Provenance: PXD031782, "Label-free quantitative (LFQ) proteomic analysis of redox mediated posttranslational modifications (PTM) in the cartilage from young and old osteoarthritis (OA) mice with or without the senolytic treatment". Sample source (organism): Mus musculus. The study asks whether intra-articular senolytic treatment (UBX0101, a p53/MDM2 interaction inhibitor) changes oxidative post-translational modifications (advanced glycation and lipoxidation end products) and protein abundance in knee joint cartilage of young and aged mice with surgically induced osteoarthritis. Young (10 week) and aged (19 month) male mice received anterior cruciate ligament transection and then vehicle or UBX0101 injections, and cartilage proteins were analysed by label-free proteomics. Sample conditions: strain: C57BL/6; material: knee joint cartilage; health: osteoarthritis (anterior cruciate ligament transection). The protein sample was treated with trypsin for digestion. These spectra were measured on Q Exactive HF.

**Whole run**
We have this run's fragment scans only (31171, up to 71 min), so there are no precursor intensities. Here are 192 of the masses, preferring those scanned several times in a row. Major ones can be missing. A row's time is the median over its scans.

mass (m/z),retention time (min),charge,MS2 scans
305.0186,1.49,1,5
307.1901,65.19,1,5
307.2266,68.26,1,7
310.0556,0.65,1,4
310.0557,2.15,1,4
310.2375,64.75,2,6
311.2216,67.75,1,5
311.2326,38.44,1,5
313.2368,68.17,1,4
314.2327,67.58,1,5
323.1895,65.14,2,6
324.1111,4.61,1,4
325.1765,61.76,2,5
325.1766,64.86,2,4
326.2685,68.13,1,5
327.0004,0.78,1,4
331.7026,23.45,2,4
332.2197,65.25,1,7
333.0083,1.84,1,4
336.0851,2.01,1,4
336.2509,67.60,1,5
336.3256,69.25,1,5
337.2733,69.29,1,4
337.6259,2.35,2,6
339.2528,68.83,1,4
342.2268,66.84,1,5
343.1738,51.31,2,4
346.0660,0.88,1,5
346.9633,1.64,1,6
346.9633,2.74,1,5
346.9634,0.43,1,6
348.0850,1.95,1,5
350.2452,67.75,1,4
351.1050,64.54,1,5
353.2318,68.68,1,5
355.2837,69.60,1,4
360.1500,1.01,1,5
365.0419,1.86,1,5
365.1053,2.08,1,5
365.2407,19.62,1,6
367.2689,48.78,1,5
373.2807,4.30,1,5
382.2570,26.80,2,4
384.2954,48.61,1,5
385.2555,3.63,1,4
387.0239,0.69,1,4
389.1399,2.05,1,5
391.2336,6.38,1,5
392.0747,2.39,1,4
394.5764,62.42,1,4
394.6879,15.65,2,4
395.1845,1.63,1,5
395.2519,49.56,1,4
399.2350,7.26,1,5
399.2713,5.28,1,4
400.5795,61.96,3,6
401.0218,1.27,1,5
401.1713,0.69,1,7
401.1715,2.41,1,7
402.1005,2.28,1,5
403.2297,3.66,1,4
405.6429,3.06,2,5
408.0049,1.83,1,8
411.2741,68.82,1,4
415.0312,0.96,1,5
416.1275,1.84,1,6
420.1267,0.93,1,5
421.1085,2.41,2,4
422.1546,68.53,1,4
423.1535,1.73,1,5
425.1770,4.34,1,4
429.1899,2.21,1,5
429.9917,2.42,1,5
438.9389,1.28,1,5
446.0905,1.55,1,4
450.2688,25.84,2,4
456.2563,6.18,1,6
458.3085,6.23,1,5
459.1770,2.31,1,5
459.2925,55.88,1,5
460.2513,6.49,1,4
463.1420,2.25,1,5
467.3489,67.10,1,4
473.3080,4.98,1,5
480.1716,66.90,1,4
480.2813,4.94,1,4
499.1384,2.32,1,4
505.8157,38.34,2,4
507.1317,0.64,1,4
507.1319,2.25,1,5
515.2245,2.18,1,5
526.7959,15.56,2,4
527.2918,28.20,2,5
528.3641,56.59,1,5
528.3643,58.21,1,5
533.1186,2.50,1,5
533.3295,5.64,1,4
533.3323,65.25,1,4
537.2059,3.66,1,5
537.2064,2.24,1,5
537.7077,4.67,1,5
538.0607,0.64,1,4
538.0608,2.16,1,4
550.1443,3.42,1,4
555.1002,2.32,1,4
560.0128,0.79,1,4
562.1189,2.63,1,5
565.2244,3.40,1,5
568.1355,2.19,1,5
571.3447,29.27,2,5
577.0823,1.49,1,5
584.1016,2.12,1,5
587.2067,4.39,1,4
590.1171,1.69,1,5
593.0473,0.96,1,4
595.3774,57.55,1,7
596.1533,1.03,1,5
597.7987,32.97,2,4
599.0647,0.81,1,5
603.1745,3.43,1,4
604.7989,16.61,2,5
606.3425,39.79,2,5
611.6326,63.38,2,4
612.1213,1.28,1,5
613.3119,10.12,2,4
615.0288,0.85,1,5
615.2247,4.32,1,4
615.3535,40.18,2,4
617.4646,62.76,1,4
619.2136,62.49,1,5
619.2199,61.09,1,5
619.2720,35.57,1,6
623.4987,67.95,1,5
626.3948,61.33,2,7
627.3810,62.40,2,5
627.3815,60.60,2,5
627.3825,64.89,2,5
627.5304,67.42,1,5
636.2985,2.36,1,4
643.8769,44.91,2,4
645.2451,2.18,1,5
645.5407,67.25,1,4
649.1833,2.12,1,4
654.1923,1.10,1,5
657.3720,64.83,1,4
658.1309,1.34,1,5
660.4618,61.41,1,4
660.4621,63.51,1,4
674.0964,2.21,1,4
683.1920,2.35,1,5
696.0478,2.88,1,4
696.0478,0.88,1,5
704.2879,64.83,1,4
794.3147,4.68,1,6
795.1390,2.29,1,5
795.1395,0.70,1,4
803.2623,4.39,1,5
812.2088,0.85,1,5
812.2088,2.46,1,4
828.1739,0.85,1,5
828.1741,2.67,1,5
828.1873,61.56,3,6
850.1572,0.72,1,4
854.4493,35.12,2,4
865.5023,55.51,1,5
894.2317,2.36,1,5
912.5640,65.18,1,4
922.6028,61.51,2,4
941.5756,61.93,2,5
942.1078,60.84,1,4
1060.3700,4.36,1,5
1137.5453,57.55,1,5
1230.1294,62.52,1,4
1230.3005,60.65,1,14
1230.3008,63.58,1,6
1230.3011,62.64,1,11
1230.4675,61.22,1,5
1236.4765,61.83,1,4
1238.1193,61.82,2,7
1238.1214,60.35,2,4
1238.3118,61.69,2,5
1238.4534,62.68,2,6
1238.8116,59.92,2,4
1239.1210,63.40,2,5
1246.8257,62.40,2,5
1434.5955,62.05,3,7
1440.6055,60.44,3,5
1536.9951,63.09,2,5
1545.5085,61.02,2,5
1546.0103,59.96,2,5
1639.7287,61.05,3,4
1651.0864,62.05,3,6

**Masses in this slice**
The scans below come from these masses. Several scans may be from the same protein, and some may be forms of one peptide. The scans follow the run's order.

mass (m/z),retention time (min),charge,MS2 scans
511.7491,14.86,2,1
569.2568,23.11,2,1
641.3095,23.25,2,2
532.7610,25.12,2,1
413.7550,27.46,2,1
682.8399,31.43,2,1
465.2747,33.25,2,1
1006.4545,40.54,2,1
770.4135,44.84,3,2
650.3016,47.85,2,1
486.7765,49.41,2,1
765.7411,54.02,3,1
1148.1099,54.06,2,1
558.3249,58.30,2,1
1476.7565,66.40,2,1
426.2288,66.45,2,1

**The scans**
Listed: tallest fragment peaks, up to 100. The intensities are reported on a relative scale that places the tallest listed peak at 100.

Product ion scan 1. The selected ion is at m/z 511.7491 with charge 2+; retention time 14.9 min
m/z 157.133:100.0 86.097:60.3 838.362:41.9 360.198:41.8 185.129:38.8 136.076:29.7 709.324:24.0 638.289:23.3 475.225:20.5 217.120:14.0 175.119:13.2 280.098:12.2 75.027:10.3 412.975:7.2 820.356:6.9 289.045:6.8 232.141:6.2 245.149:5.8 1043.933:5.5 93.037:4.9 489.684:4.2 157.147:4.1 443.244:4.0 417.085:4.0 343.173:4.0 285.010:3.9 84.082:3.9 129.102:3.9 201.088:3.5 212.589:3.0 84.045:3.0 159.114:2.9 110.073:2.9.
Peak annotations: {"175.119": "y1 +R", "232.141": "y2 +G", "360.198": "y3 +Q", "475.225": "y4 +N[Deamidated]", "638.289": "y5 +Y", "709.324": "y6 +A", "838.362": "y7 +E", "185.129": "b2 +AI", "343.173": "y3-NH3", "820.356": "y7-H2O", "157.133": "a2", "201.088": "internal EA", "84.045": "immonium E-H2O", "86.097": "immonium L/I", "136.076": "immonium Y"}
Assignment: AIEAYN[Deamidated]QGR (very strong)
From: Neutrophilic granule protein (Ngp, O08692)

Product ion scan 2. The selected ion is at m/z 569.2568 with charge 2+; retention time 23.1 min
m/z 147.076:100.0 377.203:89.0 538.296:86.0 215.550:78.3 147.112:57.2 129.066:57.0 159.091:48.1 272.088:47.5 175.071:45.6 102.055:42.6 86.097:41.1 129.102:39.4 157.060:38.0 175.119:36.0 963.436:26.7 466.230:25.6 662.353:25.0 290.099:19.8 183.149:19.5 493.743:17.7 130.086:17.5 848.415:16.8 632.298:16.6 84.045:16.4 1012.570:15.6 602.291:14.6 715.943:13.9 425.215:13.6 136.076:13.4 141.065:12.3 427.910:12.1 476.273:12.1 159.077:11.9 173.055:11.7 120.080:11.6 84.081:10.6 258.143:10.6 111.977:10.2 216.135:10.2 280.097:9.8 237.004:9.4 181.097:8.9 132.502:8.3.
Peak annotations: {"147.112": "y1 +K", "377.203": "y3 +TE", "476.273": "y4 +V", "662.353": "y5 +W", "848.415": "y7 +AD", "963.436": "y8 +D", "175.071": "b2 +SS", "290.099": "b3 +D", "129.102": "y1-H2O", "130.086": "y1-NH3", "258.143": "y2-H2O", "157.060": "b2-H2O", "272.088": "b3-H2O", "147.076": "a2", "84.045": "immonium E-H2O", "84.081": "immonium K-NH3", "102.055": "immonium E", "159.091": "immonium W"}
Assignment: SSDADWVTEK (very strong)
From: Complement factor B (Cfb, P04186)

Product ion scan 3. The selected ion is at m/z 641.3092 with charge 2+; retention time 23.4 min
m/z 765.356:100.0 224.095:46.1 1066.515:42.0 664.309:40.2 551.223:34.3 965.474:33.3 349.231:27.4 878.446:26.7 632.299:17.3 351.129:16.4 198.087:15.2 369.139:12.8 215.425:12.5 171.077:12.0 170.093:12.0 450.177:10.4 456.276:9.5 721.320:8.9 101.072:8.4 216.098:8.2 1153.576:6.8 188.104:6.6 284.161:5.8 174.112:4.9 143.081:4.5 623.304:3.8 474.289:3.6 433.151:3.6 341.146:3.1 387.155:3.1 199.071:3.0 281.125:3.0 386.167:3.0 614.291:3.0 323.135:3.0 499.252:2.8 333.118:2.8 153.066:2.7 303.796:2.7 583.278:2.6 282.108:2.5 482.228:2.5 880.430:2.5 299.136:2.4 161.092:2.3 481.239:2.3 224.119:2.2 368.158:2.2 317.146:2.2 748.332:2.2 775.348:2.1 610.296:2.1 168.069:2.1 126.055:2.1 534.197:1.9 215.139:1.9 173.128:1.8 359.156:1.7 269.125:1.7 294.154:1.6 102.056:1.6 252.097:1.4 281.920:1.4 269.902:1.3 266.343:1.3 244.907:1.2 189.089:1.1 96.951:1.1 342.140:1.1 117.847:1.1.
Peak annotations: {"450.177": "y3 +C[Carbamidomethyl]DR", "551.223": "y4 +T", "664.309": "y5 +L", "765.356": "y6 +T", "878.446": "y7 +L", "965.474": "y8 +S", "1066.515": "y9 +T", "216.098": "b2 +QS", "317.146": "b3 +T", "433.151": "y3-NH3", "534.197": "y4-NH3", "748.332": "y6-NH3", "198.087": "b2-H2O", "199.071": "b2-NH3", "299.136": "b3-H2O", "386.167": "b4-H2O", "387.155": "b4-NH3", "499.252": "b5-H2O", "101.072": "a1", "188.104": "a2", "632.299": "parent-H2O 2+", "215.139": "internal LT"}
Assignment: QSTSLTLTC[Carbamidomethyl]DR (very strong)
From: Neutrophilic granule protein (Ngp, O08692)

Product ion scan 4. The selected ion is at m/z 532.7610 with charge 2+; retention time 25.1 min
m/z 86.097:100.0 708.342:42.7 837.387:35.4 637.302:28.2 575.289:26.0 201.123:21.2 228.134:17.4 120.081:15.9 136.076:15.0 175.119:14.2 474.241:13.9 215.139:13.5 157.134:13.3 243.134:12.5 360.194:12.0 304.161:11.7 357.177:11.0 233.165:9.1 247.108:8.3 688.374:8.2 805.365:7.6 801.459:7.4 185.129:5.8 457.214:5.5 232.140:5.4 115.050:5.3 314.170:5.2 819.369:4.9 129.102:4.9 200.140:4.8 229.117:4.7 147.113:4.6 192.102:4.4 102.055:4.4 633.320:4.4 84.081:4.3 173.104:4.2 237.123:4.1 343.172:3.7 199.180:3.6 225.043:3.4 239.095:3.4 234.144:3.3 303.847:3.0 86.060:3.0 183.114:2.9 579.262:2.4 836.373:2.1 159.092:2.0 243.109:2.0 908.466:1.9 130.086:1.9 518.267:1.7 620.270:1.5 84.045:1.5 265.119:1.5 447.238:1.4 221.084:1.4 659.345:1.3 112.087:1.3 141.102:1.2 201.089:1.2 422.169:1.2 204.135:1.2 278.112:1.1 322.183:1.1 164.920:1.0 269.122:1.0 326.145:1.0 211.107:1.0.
Compared with scan 1, the neutral mass is about 42.02 Da heavier. The peaks in common include scan 1's y1, y2 and y3.
Peak annotations: {"175.119": "y1 +R", "232.140": "y2 +G", "360.194": "y3 +Q", "474.241": "y4 +N", "637.302": "y5 +Y", "708.342": "y6 +A", "837.387": "y7 +E", "115.050": "b1 +[Carbamyl]-A", "228.134": "b2 +I", "357.177": "b3 +E", "343.172": "y3-NH3", "457.214": "y4-NH3", "819.369": "y7-H2O", "200.140": "a2", "201.089": "internal EA", "215.139": "internal IE-CO", "243.109": "internal NQ", "243.134": "internal IE", "278.112": "internal YN", "314.170": "internal IEA", "84.045": "immonium E-H2O", "86.097": "immonium L/I", "102.055": "immonium E", "112.087": "immonium R-NH3", "136.076": "immonium Y"}
Assignment: [Carbamyl]-AIEAYNQGR (strong)
From: Neutrophilic granule protein (Ngp, O08692)

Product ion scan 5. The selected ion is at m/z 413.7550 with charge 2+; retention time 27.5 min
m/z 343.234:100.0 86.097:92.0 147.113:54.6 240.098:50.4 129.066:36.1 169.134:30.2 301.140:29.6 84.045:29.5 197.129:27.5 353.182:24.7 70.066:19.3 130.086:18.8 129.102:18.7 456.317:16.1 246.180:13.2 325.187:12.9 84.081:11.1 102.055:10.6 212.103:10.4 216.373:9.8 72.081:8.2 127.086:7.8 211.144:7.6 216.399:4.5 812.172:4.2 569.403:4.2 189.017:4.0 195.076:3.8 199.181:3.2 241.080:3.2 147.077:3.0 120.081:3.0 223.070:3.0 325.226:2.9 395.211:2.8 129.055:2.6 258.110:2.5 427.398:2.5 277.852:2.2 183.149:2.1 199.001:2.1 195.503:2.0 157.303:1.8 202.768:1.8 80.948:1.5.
Peak annotations: {"147.113": "y1 +K", "246.180": "y2 +V", "343.234": "y3 +P", "456.317": "y4 +L", "569.403": "y5 +L", "258.110": "b2 +EQ", "129.102": "y1-H2O", "130.086": "y1-NH3", "325.226": "y3-H2O", "240.098": "b2-H2O", "241.080": "b2-NH3", "353.182": "b3-H2O", "102.055": "a1", "169.134": "internal PV-CO", "183.149": "internal LP-CO", "197.129": "internal PV", "211.144": "internal LP", "70.066": "immonium P", "72.081": "immonium V", "84.045": "immonium E-H2O", "84.081": "immonium K-NH3", "86.097": "immonium L/I"}
Assignment: EQLLPVK (strong)
From: Complement factor B (Cfb, P04186)

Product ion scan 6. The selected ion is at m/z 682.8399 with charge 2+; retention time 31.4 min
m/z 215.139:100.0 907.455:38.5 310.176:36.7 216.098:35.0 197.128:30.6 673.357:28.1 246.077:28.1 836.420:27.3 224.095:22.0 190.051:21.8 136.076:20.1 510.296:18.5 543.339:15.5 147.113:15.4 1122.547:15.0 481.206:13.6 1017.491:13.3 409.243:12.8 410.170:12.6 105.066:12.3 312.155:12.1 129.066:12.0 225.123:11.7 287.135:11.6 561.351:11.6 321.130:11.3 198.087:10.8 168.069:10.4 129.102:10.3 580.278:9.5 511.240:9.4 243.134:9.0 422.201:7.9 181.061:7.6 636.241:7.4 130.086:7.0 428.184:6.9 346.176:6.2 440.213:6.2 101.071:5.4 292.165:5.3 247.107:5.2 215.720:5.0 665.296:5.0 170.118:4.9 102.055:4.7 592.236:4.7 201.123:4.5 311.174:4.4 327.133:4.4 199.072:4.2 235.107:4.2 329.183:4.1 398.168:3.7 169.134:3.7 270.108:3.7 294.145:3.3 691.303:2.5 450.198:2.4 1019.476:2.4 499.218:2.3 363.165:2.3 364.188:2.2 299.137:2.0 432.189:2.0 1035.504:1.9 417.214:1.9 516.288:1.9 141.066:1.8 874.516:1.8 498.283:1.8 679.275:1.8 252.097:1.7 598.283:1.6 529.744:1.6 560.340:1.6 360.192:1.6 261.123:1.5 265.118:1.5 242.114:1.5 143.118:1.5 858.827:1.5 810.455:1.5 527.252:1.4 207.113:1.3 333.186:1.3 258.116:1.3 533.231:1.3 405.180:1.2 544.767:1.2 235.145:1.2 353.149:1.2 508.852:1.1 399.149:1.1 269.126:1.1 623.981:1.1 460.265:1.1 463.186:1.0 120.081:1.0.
Peak annotations: {"147.113": "y1 +K", "310.176": "y2 +Y", "409.243": "y3 +V", "510.296": "y4 +T", "673.357": "y5 +Y", "836.420": "y6 +Y", "907.455": "y7 +A", "1122.547": "y9 +SQ", "243.134": "b2 +EI", "129.102": "y1-H2O", "130.086": "y1-NH3", "292.165": "y2-H2O", "225.123": "b2-H2O", "312.155": "b3-H2O", "440.213": "b4-H2O", "102.055": "a1", "215.139": "a2", "198.087": "internal SQ-H2O", "201.123": "internal IS", "207.113": "internal AY-CO", "216.098": "internal SQ", "235.107": "internal AY", "247.107": "internal YT-H2O", "265.118": "internal YT", "269.126": "internal SQA-H2O", "287.135": "internal SQA", "299.137": "internal YY-CO", "327.133": "internal YY", "329.183": "internal ISQ", "346.176": "internal YTV-H2O", "363.165": "internal QAY", "364.188": "internal YTV", "398.168": "internal AYY", "410.170": "internal YYT-H2O", "428.184": "internal YYT", "450.198": "internal SQAY", "499.218": "internal AYYT", "527.252": "internal YYTV", "101.071": "immonium Q", "136.076": "immonium Y"}
Assignment: EISQAYYTVYK (very strong)
From: Annexin A3 (Anxa3, O35639)

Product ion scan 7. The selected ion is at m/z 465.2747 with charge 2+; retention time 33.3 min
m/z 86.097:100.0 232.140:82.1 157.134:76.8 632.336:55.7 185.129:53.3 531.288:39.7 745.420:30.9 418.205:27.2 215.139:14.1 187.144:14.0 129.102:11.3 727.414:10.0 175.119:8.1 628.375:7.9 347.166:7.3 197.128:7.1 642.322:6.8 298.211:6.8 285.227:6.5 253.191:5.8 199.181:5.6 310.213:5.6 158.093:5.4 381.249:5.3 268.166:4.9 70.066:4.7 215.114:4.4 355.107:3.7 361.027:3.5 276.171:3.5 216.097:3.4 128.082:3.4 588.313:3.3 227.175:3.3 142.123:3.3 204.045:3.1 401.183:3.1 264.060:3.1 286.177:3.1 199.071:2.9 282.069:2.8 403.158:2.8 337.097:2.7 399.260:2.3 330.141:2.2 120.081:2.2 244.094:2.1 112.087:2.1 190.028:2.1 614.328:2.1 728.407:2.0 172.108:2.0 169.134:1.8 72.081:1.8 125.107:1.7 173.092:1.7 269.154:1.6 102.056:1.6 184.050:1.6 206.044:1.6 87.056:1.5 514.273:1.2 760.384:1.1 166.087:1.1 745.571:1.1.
Peak annotations: {"175.119": "y1 +R", "232.140": "y2 +G", "347.166": "y3 +D", "418.205": "y4 +A", "531.288": "y5 +L", "632.336": "y6 +T", "745.420": "y7 +L", "185.129": "b2 +AL", "298.211": "b3 +L", "399.260": "b4 +T", "158.093": "y1-NH3", "215.114": "y2-NH3", "330.141": "y3-NH3", "614.328": "y6-H2O", "727.414": "y7-H2O", "381.249": "b4-H2O", "157.134": "a2", "187.144": "internal LT-CO", "197.128": "internal LT-H2O", "199.181": "internal LL-CO", "215.139": "internal LT", "227.175": "internal LL", "244.094": "internal ADG", "268.166": "internal TLA-H2O", "286.177": "internal TLA", "86.097": "immonium L/I", "112.087": "immonium R-NH3"}
Assignment: ALLTLADGR (very strong)
From: Annexin A3 (Anxa3, O35639)

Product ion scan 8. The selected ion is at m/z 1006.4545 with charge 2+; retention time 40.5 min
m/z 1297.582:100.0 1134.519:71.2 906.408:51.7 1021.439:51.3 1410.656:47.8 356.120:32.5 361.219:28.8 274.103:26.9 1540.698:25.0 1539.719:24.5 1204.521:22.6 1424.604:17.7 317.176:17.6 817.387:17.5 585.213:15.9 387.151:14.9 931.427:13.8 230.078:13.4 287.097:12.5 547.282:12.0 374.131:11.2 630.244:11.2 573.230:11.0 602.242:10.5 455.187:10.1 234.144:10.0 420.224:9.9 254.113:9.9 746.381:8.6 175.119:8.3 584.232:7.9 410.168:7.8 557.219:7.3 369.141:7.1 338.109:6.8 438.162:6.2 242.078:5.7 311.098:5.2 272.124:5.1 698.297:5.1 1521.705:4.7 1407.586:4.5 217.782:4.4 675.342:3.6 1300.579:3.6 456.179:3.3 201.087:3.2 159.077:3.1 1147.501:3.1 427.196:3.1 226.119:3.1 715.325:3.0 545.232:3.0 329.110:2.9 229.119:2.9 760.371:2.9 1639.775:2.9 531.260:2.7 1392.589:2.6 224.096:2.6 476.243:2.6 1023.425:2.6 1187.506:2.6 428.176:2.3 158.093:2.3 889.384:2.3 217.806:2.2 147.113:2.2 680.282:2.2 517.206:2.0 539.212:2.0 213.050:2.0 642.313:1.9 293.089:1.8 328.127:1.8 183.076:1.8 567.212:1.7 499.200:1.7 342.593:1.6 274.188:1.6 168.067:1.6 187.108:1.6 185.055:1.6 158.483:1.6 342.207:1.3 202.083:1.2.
Peak annotations: {"175.119": "y1 +R", "274.188": "y2 +V", "361.219": "y3 +S", "476.243": "y4 +D", "547.282": "y5 +A", "675.342": "y6 +Q", "746.381": "y7 +A", "906.408": "y8 +C[Carbamidomethyl]", "1021.439": "y9 +D", "1134.519": "y10 +L", "1297.582": "y11 +Y", "1410.656": "y12 +L", "1539.719": "y13 +E", "230.078": "b2 +[Carbamidomethyl]-GD", "287.097": "b3 +G", "374.131": "b4 +S", "602.242": "b6 +VE", "715.325": "b7 +L", "158.093": "y1-NH3", "889.384": "y8-NH3", "1521.705": "y13-H2O", "356.120": "b4-H2O", "455.187": "b5-H2O", "584.232": "b6-H2O", "202.083": "a2", "187.108": "internal SV", "229.119": "internal VE", "274.103": "internal ADS"}
Assignment: [Carbamidomethyl]-GDGSVELYLDC[Carbamidomethyl]AQADSVR (weak); else GD[Carbamidomethyl]GSVELYLDC[Carbamidomethyl]AQADSVR (very weak)
The fragments leave the site open.
From: Thrombospondin-4 (Thbs4, Q9Z1T2), if the peptide is right

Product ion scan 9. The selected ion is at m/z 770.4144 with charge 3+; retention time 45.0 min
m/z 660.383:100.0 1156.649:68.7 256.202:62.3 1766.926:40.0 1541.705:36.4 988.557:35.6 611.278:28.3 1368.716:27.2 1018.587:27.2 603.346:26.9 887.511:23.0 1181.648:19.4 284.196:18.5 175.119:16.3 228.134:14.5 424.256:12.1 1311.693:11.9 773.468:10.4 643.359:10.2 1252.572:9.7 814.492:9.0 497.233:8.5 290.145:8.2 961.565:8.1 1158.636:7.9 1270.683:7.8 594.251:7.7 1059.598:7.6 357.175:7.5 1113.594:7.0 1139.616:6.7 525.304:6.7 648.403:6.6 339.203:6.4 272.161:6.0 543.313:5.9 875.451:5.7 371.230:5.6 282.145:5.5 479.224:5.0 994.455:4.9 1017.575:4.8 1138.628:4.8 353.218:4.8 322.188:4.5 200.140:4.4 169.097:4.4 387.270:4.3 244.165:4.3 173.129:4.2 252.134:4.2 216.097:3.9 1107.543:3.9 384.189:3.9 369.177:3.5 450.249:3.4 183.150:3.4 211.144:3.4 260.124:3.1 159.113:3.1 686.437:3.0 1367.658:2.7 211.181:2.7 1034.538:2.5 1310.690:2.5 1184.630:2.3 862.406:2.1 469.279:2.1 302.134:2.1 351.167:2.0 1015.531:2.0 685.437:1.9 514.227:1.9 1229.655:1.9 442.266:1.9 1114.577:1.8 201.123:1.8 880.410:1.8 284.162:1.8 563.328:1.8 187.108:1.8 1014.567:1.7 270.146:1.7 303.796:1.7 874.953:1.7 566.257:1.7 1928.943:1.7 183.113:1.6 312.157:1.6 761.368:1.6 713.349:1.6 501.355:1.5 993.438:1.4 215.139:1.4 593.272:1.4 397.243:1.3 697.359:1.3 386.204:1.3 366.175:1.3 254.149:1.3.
Peak annotations: {"175.119": "y1 +R", "322.188": "y2 +F", "450.249": "y3 +Q", "563.328": "y4 +L", "660.383": "y5 +P", "773.468": "y6 +I", "887.511": "y7 +N", "988.557": "y8 +T", "1059.598": "y9 +A", "1156.649": "y10 +P", "1270.683": "y11 +N", "1766.926": "y16", "284.196": "b2 +[Carbamidomethyl]-LL", "371.230": "b3 +S", "442.266": "b4 +A", "543.313": "b5 +T", "643.359": "y5-NH3", "1138.628": "y10-H2O", "1139.616": "y10-NH3", "874.953": "y16-H2O 2+", "875.451": "y16-NH3 2+", "353.218": "b3-H2O", "424.256": "b4-H2O", "525.304": "b5-H2O", "256.202": "a2", "169.097": "internal PA", "173.129": "internal LS-CO", "183.113": "internal LS-H2O", "183.150": "internal IP-CO", "200.140": "internal NI-CO", "201.123": "internal LS", "211.144": "internal IP", "216.097": "internal SQ", "228.134": "internal NI", "252.134": "internal ATP-H2O", "254.149": "internal LSA-H2O", "260.124": "internal SAT", "270.146": "internal ATP", "272.161": "internal LSA", "282.145": "internal PPS", "339.203": "internal PLQ", "357.175": "internal SATP", "369.177": "internal PPSS", "384.189": "internal NPAT", "497.233": "internal PPSSQ", "514.227": "internal PSSQN", "611.278": "internal PPSSQN"}
Assignment: [Carbamidomethyl]-LLSATPPSSQNPATNIPLQFR (moderate)
From: Neutrophilic granule protein (Ngp, O08692), if the peptide is right

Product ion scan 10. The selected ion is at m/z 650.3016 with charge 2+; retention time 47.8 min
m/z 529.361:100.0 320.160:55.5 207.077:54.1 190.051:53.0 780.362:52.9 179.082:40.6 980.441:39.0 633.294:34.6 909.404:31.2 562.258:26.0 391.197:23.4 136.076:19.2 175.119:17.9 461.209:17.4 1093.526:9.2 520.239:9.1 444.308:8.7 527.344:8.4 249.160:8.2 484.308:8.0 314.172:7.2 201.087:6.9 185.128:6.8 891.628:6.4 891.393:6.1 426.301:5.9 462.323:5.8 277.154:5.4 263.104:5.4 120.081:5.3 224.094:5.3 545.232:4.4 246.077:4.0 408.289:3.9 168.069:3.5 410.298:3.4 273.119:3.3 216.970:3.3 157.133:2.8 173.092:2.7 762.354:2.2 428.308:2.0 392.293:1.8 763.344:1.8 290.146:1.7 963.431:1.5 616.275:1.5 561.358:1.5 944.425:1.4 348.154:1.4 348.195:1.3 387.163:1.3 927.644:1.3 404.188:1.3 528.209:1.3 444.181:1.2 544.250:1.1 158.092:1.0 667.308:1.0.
Peak annotations: {"175.119": "y1 +R", "290.146": "y2 +D", "404.188": "y3 +N", "461.209": "y4 +G", "562.258": "y5 +T", "633.294": "y6 +A", "780.362": "y7 +F", "909.404": "y8 +E", "980.441": "y9 +A", "1093.526": "y10 +L", "207.077": "b1 +[Carbamyl]-Y", "320.160": "b2 +L", "391.197": "b3 +A", "520.239": "b4 +E", "667.308": "b5 +F", "158.092": "y1-NH3", "273.119": "y2-NH3", "387.163": "y3-NH3", "444.181": "y4-NH3", "544.250": "y5-H2O", "545.232": "y5-NH3", "762.354": "y7-H2O", "891.393": "y8-H2O", "179.082": "a1", "157.133": "internal LA-CO", "173.092": "internal AT", "185.128": "internal LA", "201.087": "internal AE", "314.172": "internal LAE", "348.154": "internal AEF", "120.081": "immonium F", "136.076": "immonium Y"}
Assignment: [Carbamyl]-YLAEFATGNDR (strong)
From: 14-3-3 protein epsilon (Ywhae, P62259)

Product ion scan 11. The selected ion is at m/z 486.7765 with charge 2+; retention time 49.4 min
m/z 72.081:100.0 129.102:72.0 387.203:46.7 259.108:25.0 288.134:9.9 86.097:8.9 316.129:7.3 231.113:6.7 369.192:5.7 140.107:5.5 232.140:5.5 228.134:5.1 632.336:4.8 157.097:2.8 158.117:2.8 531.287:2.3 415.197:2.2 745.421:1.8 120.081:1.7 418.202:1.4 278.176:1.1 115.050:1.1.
Peak annotations: {"232.140": "y2 +GR", "418.202": "y4 +AD", "531.287": "y5 +L", "632.336": "y6 +T", "745.421": "y7 +L", "115.050": "b1 +[Carbamyl]-A", "228.134": "b2 +L", "86.097": "immonium L/I"}
Assignment: [Carbamyl]-ALLTLADGR (weak)
From: Annexin A3 (Anxa3, O35639), if the peptide is right

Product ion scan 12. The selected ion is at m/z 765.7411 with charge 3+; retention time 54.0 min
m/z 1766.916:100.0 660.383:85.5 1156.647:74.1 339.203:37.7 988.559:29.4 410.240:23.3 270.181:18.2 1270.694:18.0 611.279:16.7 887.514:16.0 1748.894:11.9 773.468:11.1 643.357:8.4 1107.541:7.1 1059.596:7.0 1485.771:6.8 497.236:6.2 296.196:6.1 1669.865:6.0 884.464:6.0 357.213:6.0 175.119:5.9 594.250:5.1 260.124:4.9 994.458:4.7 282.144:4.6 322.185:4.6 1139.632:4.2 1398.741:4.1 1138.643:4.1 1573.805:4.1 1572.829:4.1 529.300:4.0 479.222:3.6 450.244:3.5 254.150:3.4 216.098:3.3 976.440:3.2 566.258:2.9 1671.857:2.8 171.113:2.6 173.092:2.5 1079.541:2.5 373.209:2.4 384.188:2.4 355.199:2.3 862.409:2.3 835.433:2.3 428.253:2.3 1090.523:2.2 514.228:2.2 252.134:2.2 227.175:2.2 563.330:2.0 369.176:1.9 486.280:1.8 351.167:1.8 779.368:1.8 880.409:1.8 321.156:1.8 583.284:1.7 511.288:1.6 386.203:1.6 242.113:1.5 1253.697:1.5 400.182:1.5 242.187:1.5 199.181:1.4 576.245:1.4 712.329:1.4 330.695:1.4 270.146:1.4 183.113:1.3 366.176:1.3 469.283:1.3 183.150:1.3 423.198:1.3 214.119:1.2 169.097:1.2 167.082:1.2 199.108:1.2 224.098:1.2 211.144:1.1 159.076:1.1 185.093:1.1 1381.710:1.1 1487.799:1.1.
Peak annotations: {"175.119": "y1 +R", "322.185": "y2 +F", "450.244": "y3 +Q", "563.330": "y4 +L", "660.383": "y5 +P", "330.695": "y5 2+", "773.468": "y6 +I", "887.514": "y7 +N", "988.559": "y8 +T", "1059.596": "y9 +A", "1156.647": "y10 +P", "1270.694": "y11 +N", "1398.741": "y12 +Q", "1485.771": "y13 +S", "1572.829": "y14 +S", "1669.865": "y15 +P", "835.433": "y15 2+", "1766.916": "y16 +P", "270.181": "b2 +[Carbamyl]-LL", "357.213": "b3 +S", "428.253": "b4 +A", "529.300": "b5 +T", "643.357": "y5-NH3", "1138.643": "y10-H2O", "1139.632": "y10-NH3", "1381.710": "y12-NH3", "1748.894": "y16-H2O", "339.203": "b3-H2O", "410.240": "b4-H2O", "511.288": "b5-H2O", "242.187": "a2", "159.076": "internal SA", "167.082": "internal PS-H2O", "169.097": "internal PA", "171.113": "internal TP-CO", "173.092": "internal AT", "183.150": "internal IP-CO", "185.093": "internal PS", "199.108": "internal TP", "211.144": "internal IP", "216.098": "internal SQ", "242.113": "internal SAT-H2O", "252.134": "internal ATP-H2O", "260.124": "internal SAT", "270.146": "internal ATP", "282.144": "internal PPS", "369.176": "internal PPSS", "373.209": "internal LSAT", "384.188": "internal NPAT", "400.182": "internal PSSQ", "497.236": "internal PPSSQ", "514.228": "internal PSSQN", "611.279": "internal PPSSQN"}
Assignment: [Carbamyl]-LLSATPPSSQNPATNIPLQFR (strong)
From: Neutrophilic granule protein (Ngp, O08692)

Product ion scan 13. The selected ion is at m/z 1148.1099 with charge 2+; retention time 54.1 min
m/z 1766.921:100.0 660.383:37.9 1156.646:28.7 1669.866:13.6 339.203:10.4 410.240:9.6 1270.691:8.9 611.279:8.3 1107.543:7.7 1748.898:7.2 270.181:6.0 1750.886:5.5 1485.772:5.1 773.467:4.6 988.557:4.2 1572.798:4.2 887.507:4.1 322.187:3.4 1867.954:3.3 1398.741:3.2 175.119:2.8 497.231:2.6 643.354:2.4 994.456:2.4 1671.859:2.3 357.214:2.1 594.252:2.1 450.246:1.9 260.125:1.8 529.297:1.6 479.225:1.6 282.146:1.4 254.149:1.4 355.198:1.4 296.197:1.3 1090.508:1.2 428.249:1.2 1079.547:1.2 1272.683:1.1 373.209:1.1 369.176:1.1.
Same neutral mass as scan 12, at another charge and at about the same time. Recurring here: scan 12's y8, y10, y11, y12, y13, y14, y15 and y16.
Peak annotations: {"175.119": "y1 +R", "322.187": "y2 +F", "450.246": "y3 +Q", "660.383": "y5 +PL", "773.467": "y6 +I", "887.507": "y7 +N", "988.557": "y8 +T", "1156.646": "y10 +PA", "1270.691": "y11 +N", "1398.741": "y12 +Q", "1485.772": "y13 +S", "1572.798": "y14 +S", "1669.866": "y15 +P", "1766.921": "y16 +P", "1867.954": "y17 +T", "270.181": "b2 +[Carbamyl]-LL", "357.214": "b3 +S", "428.249": "b4 +A", "529.297": "b5 +T", "643.354": "y5-NH3", "1748.898": "y16-H2O", "339.203": "b3-H2O", "410.240": "b4-H2O", "260.125": "internal SAT", "282.146": "internal PPS", "369.176": "internal PPSS", "373.209": "internal LSAT", "497.231": "internal PPSSQ", "611.279": "internal PPSSQN"}
Assignment: [Carbamyl]-LLSATPPSSQNPATNIPLQFR (strong)
From: Neutrophilic granule protein (Ngp, O08692)

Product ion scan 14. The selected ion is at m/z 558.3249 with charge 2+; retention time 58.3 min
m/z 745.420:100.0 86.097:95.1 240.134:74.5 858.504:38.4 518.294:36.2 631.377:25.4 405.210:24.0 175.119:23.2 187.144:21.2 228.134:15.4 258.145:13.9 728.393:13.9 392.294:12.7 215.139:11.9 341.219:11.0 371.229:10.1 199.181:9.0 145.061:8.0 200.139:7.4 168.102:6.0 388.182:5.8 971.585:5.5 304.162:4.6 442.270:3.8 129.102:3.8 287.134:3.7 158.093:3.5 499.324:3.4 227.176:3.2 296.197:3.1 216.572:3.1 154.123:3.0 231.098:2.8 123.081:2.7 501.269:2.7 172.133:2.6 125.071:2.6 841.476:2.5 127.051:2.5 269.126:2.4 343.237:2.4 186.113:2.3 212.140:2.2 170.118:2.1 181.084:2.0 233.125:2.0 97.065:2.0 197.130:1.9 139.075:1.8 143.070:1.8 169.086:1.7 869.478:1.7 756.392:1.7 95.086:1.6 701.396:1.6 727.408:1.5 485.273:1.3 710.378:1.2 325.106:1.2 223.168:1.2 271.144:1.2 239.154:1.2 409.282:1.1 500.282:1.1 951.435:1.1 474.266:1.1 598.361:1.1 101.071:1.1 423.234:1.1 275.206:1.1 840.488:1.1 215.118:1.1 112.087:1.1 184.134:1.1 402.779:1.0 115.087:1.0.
Peak annotations: {"175.119": "y1 +R", "304.162": "y2 +E", "405.210": "y3 +T", "518.294": "y4 +L", "631.377": "y5 +I", "745.420": "y6 +N", "858.504": "y7 +I", "971.585": "y8 +L", "145.061": "b1 +[Carbamyl]-T", "258.145": "b2 +L", "371.229": "b3 +I", "485.273": "b4 +N", "598.361": "b5 +I", "158.093": "y1-NH3", "287.134": "y2-NH3", "388.182": "y3-NH3", "500.282": "y4-H2O", "501.269": "y4-NH3", "727.408": "y6-H2O", "728.393": "y6-NH3", "840.488": "y7-H2O", "841.476": "y7-NH3", "240.134": "b2-H2O", "343.237": "a3", "187.144": "internal LT-CO", "197.130": "internal LT-H2O", "199.181": "internal LI-CO", "200.139": "internal IN-CO", "215.139": "internal LT", "227.176": "internal LI", "228.134": "internal IN", "231.098": "internal TE", "341.219": "internal LIN", "442.270": "internal NILT", "86.097": "immonium L/I", "112.087": "immonium R-NH3"}
Assignment: [Carbamyl]-TLINILTER (strong)
From: Annexin A3 (Anxa3, O35639)

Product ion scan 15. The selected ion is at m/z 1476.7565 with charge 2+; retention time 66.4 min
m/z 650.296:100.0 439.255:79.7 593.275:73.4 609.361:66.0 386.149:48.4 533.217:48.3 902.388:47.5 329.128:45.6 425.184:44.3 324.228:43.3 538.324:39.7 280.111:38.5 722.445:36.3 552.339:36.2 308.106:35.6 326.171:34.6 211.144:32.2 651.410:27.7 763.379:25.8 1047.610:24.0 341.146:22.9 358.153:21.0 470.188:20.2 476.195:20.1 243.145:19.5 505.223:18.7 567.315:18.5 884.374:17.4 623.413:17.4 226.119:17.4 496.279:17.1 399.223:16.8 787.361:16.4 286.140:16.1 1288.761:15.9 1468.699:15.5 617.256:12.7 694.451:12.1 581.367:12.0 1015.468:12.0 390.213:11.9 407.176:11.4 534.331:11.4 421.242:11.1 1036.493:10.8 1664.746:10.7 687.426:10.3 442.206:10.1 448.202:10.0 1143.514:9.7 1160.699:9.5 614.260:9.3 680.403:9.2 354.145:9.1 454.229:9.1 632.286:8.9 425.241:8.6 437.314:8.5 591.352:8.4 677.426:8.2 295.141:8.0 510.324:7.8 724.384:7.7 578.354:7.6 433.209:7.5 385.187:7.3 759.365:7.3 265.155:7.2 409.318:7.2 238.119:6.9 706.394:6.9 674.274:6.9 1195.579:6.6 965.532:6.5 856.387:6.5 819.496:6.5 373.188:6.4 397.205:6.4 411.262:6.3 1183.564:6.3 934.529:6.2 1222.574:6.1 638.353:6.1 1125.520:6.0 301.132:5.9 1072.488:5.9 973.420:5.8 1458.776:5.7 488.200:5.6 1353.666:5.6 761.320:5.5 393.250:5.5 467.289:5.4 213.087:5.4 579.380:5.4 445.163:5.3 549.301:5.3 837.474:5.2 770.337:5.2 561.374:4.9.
Peak annotations: {"265.155": "y2 +FV", "425.184": "y3 +C[Carbamidomethyl]", "593.275": "y5 +PA", "650.296": "y6 +G", "763.379": "y7 +I", "1195.579": "y11", "211.144": "b2 +LP", "324.228": "b3 +I", "437.314": "b4 +I", "552.339": "b5 +D", "651.410": "b6 +V", "722.445": "b7 +A", "819.496": "b8 +P", "1047.610": "b10 +LD", "1160.699": "b11 +I", "1288.761": "b13 +GA", "407.176": "y3-H2O", "534.331": "b5-H2O", "409.318": "a4", "623.413": "a6", "694.451": "a7", "226.119": "internal GAP", "286.140": "internal DVA", "326.171": "internal PLD", "329.128": "internal PAC[Carbamidomethyl]", "341.146": "internal PDQ", "386.149": "internal GPAC[Carbamidomethyl]", "397.205": "internal APLD", "399.223": "internal IDVA", "433.209": "internal FGLD", "439.255": "internal PIID", "470.188": "internal PDQE", "476.195": "internal PAC[Carbamidomethyl]F", "496.279": "internal PLDIG", "538.324": "internal PIIDV", "567.315": "internal PLDIGA", "609.361": "internal PIIDVA", "617.256": "internal PDQEF", "674.274": "internal PDQEFG"}
Assignment: LPIIDVAPLDIGAPDQEFGLDIGPAC[Carbamidomethyl]FV (very strong)
From: Collagen alpha-1(I) chain (Col1a1, P11087)

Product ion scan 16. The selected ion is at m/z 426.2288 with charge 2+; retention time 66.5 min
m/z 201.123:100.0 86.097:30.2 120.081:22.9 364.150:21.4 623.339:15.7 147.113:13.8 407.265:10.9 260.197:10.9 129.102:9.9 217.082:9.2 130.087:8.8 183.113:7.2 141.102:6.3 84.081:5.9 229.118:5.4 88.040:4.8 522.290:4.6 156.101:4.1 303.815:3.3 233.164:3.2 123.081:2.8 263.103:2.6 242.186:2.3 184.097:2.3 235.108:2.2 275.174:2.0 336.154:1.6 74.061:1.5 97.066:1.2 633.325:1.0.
Peak annotations: {"147.113": "y1 +K", "260.197": "y2 +L", "407.265": "y3 +F", "522.290": "y4 +D", "623.339": "y5 +T", "229.118": "b2 +DL", "129.102": "y1-H2O", "130.087": "y1-NH3", "242.186": "y2-H2O", "88.040": "a1", "201.123": "a2", "217.082": "internal TD", "235.108": "internal DF-CO", "263.103": "internal DF", "364.150": "internal TDF", "74.061": "immonium T", "84.081": "immonium K-NH3", "86.097": "immonium L/I", "120.081": "immonium F"}
Assignment: DLTDFLK (strong)

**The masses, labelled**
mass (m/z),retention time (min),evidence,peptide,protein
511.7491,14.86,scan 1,AIEAYN[Deamidated]QGR,Ngp
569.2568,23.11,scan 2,SSDADWVTEK,Cfb
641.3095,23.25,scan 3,QSTSLTLTC[Carbamidomethyl]DR,Ngp
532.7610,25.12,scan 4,[Carbamyl]-AIEAYNQGR,Ngp
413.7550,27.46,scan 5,EQLLPVK,Cfb
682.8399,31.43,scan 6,EISQAYYTVYK,Anxa3
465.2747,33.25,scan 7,ALLTLADGR,Anxa3
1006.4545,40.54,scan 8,[Carbamidomethyl]-GDGSVELYLDC[Carbamidomethyl]AQADSVR (only a guess),"Thbs4, if the peptide is right"
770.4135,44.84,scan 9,[Carbamidomethyl]-LLSATPPSSQNPATNIPLQFR (uncertain),"Ngp, if the peptide is right"
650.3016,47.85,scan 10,[Carbamyl]-YLAEFATGNDR,Ywhae
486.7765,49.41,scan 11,[Carbamyl]-ALLTLADGR (only a guess),"Anxa3, if the peptide is right"
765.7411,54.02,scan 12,[Carbamyl]-LLSATPPSSQNPATNIPLQFR,Ngp
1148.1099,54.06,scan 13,[Carbamyl]-LLSATPPSSQNPATNIPLQFR,Ngp
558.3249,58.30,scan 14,[Carbamyl]-TLINILTER,Anxa3
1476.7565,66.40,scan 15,LPIIDVAPLDIGAPDQEFGLDIGPAC[Carbamidomethyl]FV,Col1a1
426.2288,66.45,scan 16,DLTDFLK,-

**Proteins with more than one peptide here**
- Scans 1, 3, 4, 12 and 13: 3 peptides of Neutrophilic granule protein (Ngp, O08692). These scans cover residues 34-42, 50-70 and 107-117 of its 167 residues. Scan 9 may belong here too.
- Scans 2 and 5: 2 peptides of Complement factor B (Cfb, P04186). These scans cover residues 326-335 and 617-623 of its 761 residues.
- Scans 6, 7 and 14: 3 peptides of Annexin A3 (Anxa3, O35639). These scans cover residues 40-48, 127-137 and 155-163 of its 323 residues. Scan 11 may belong here too.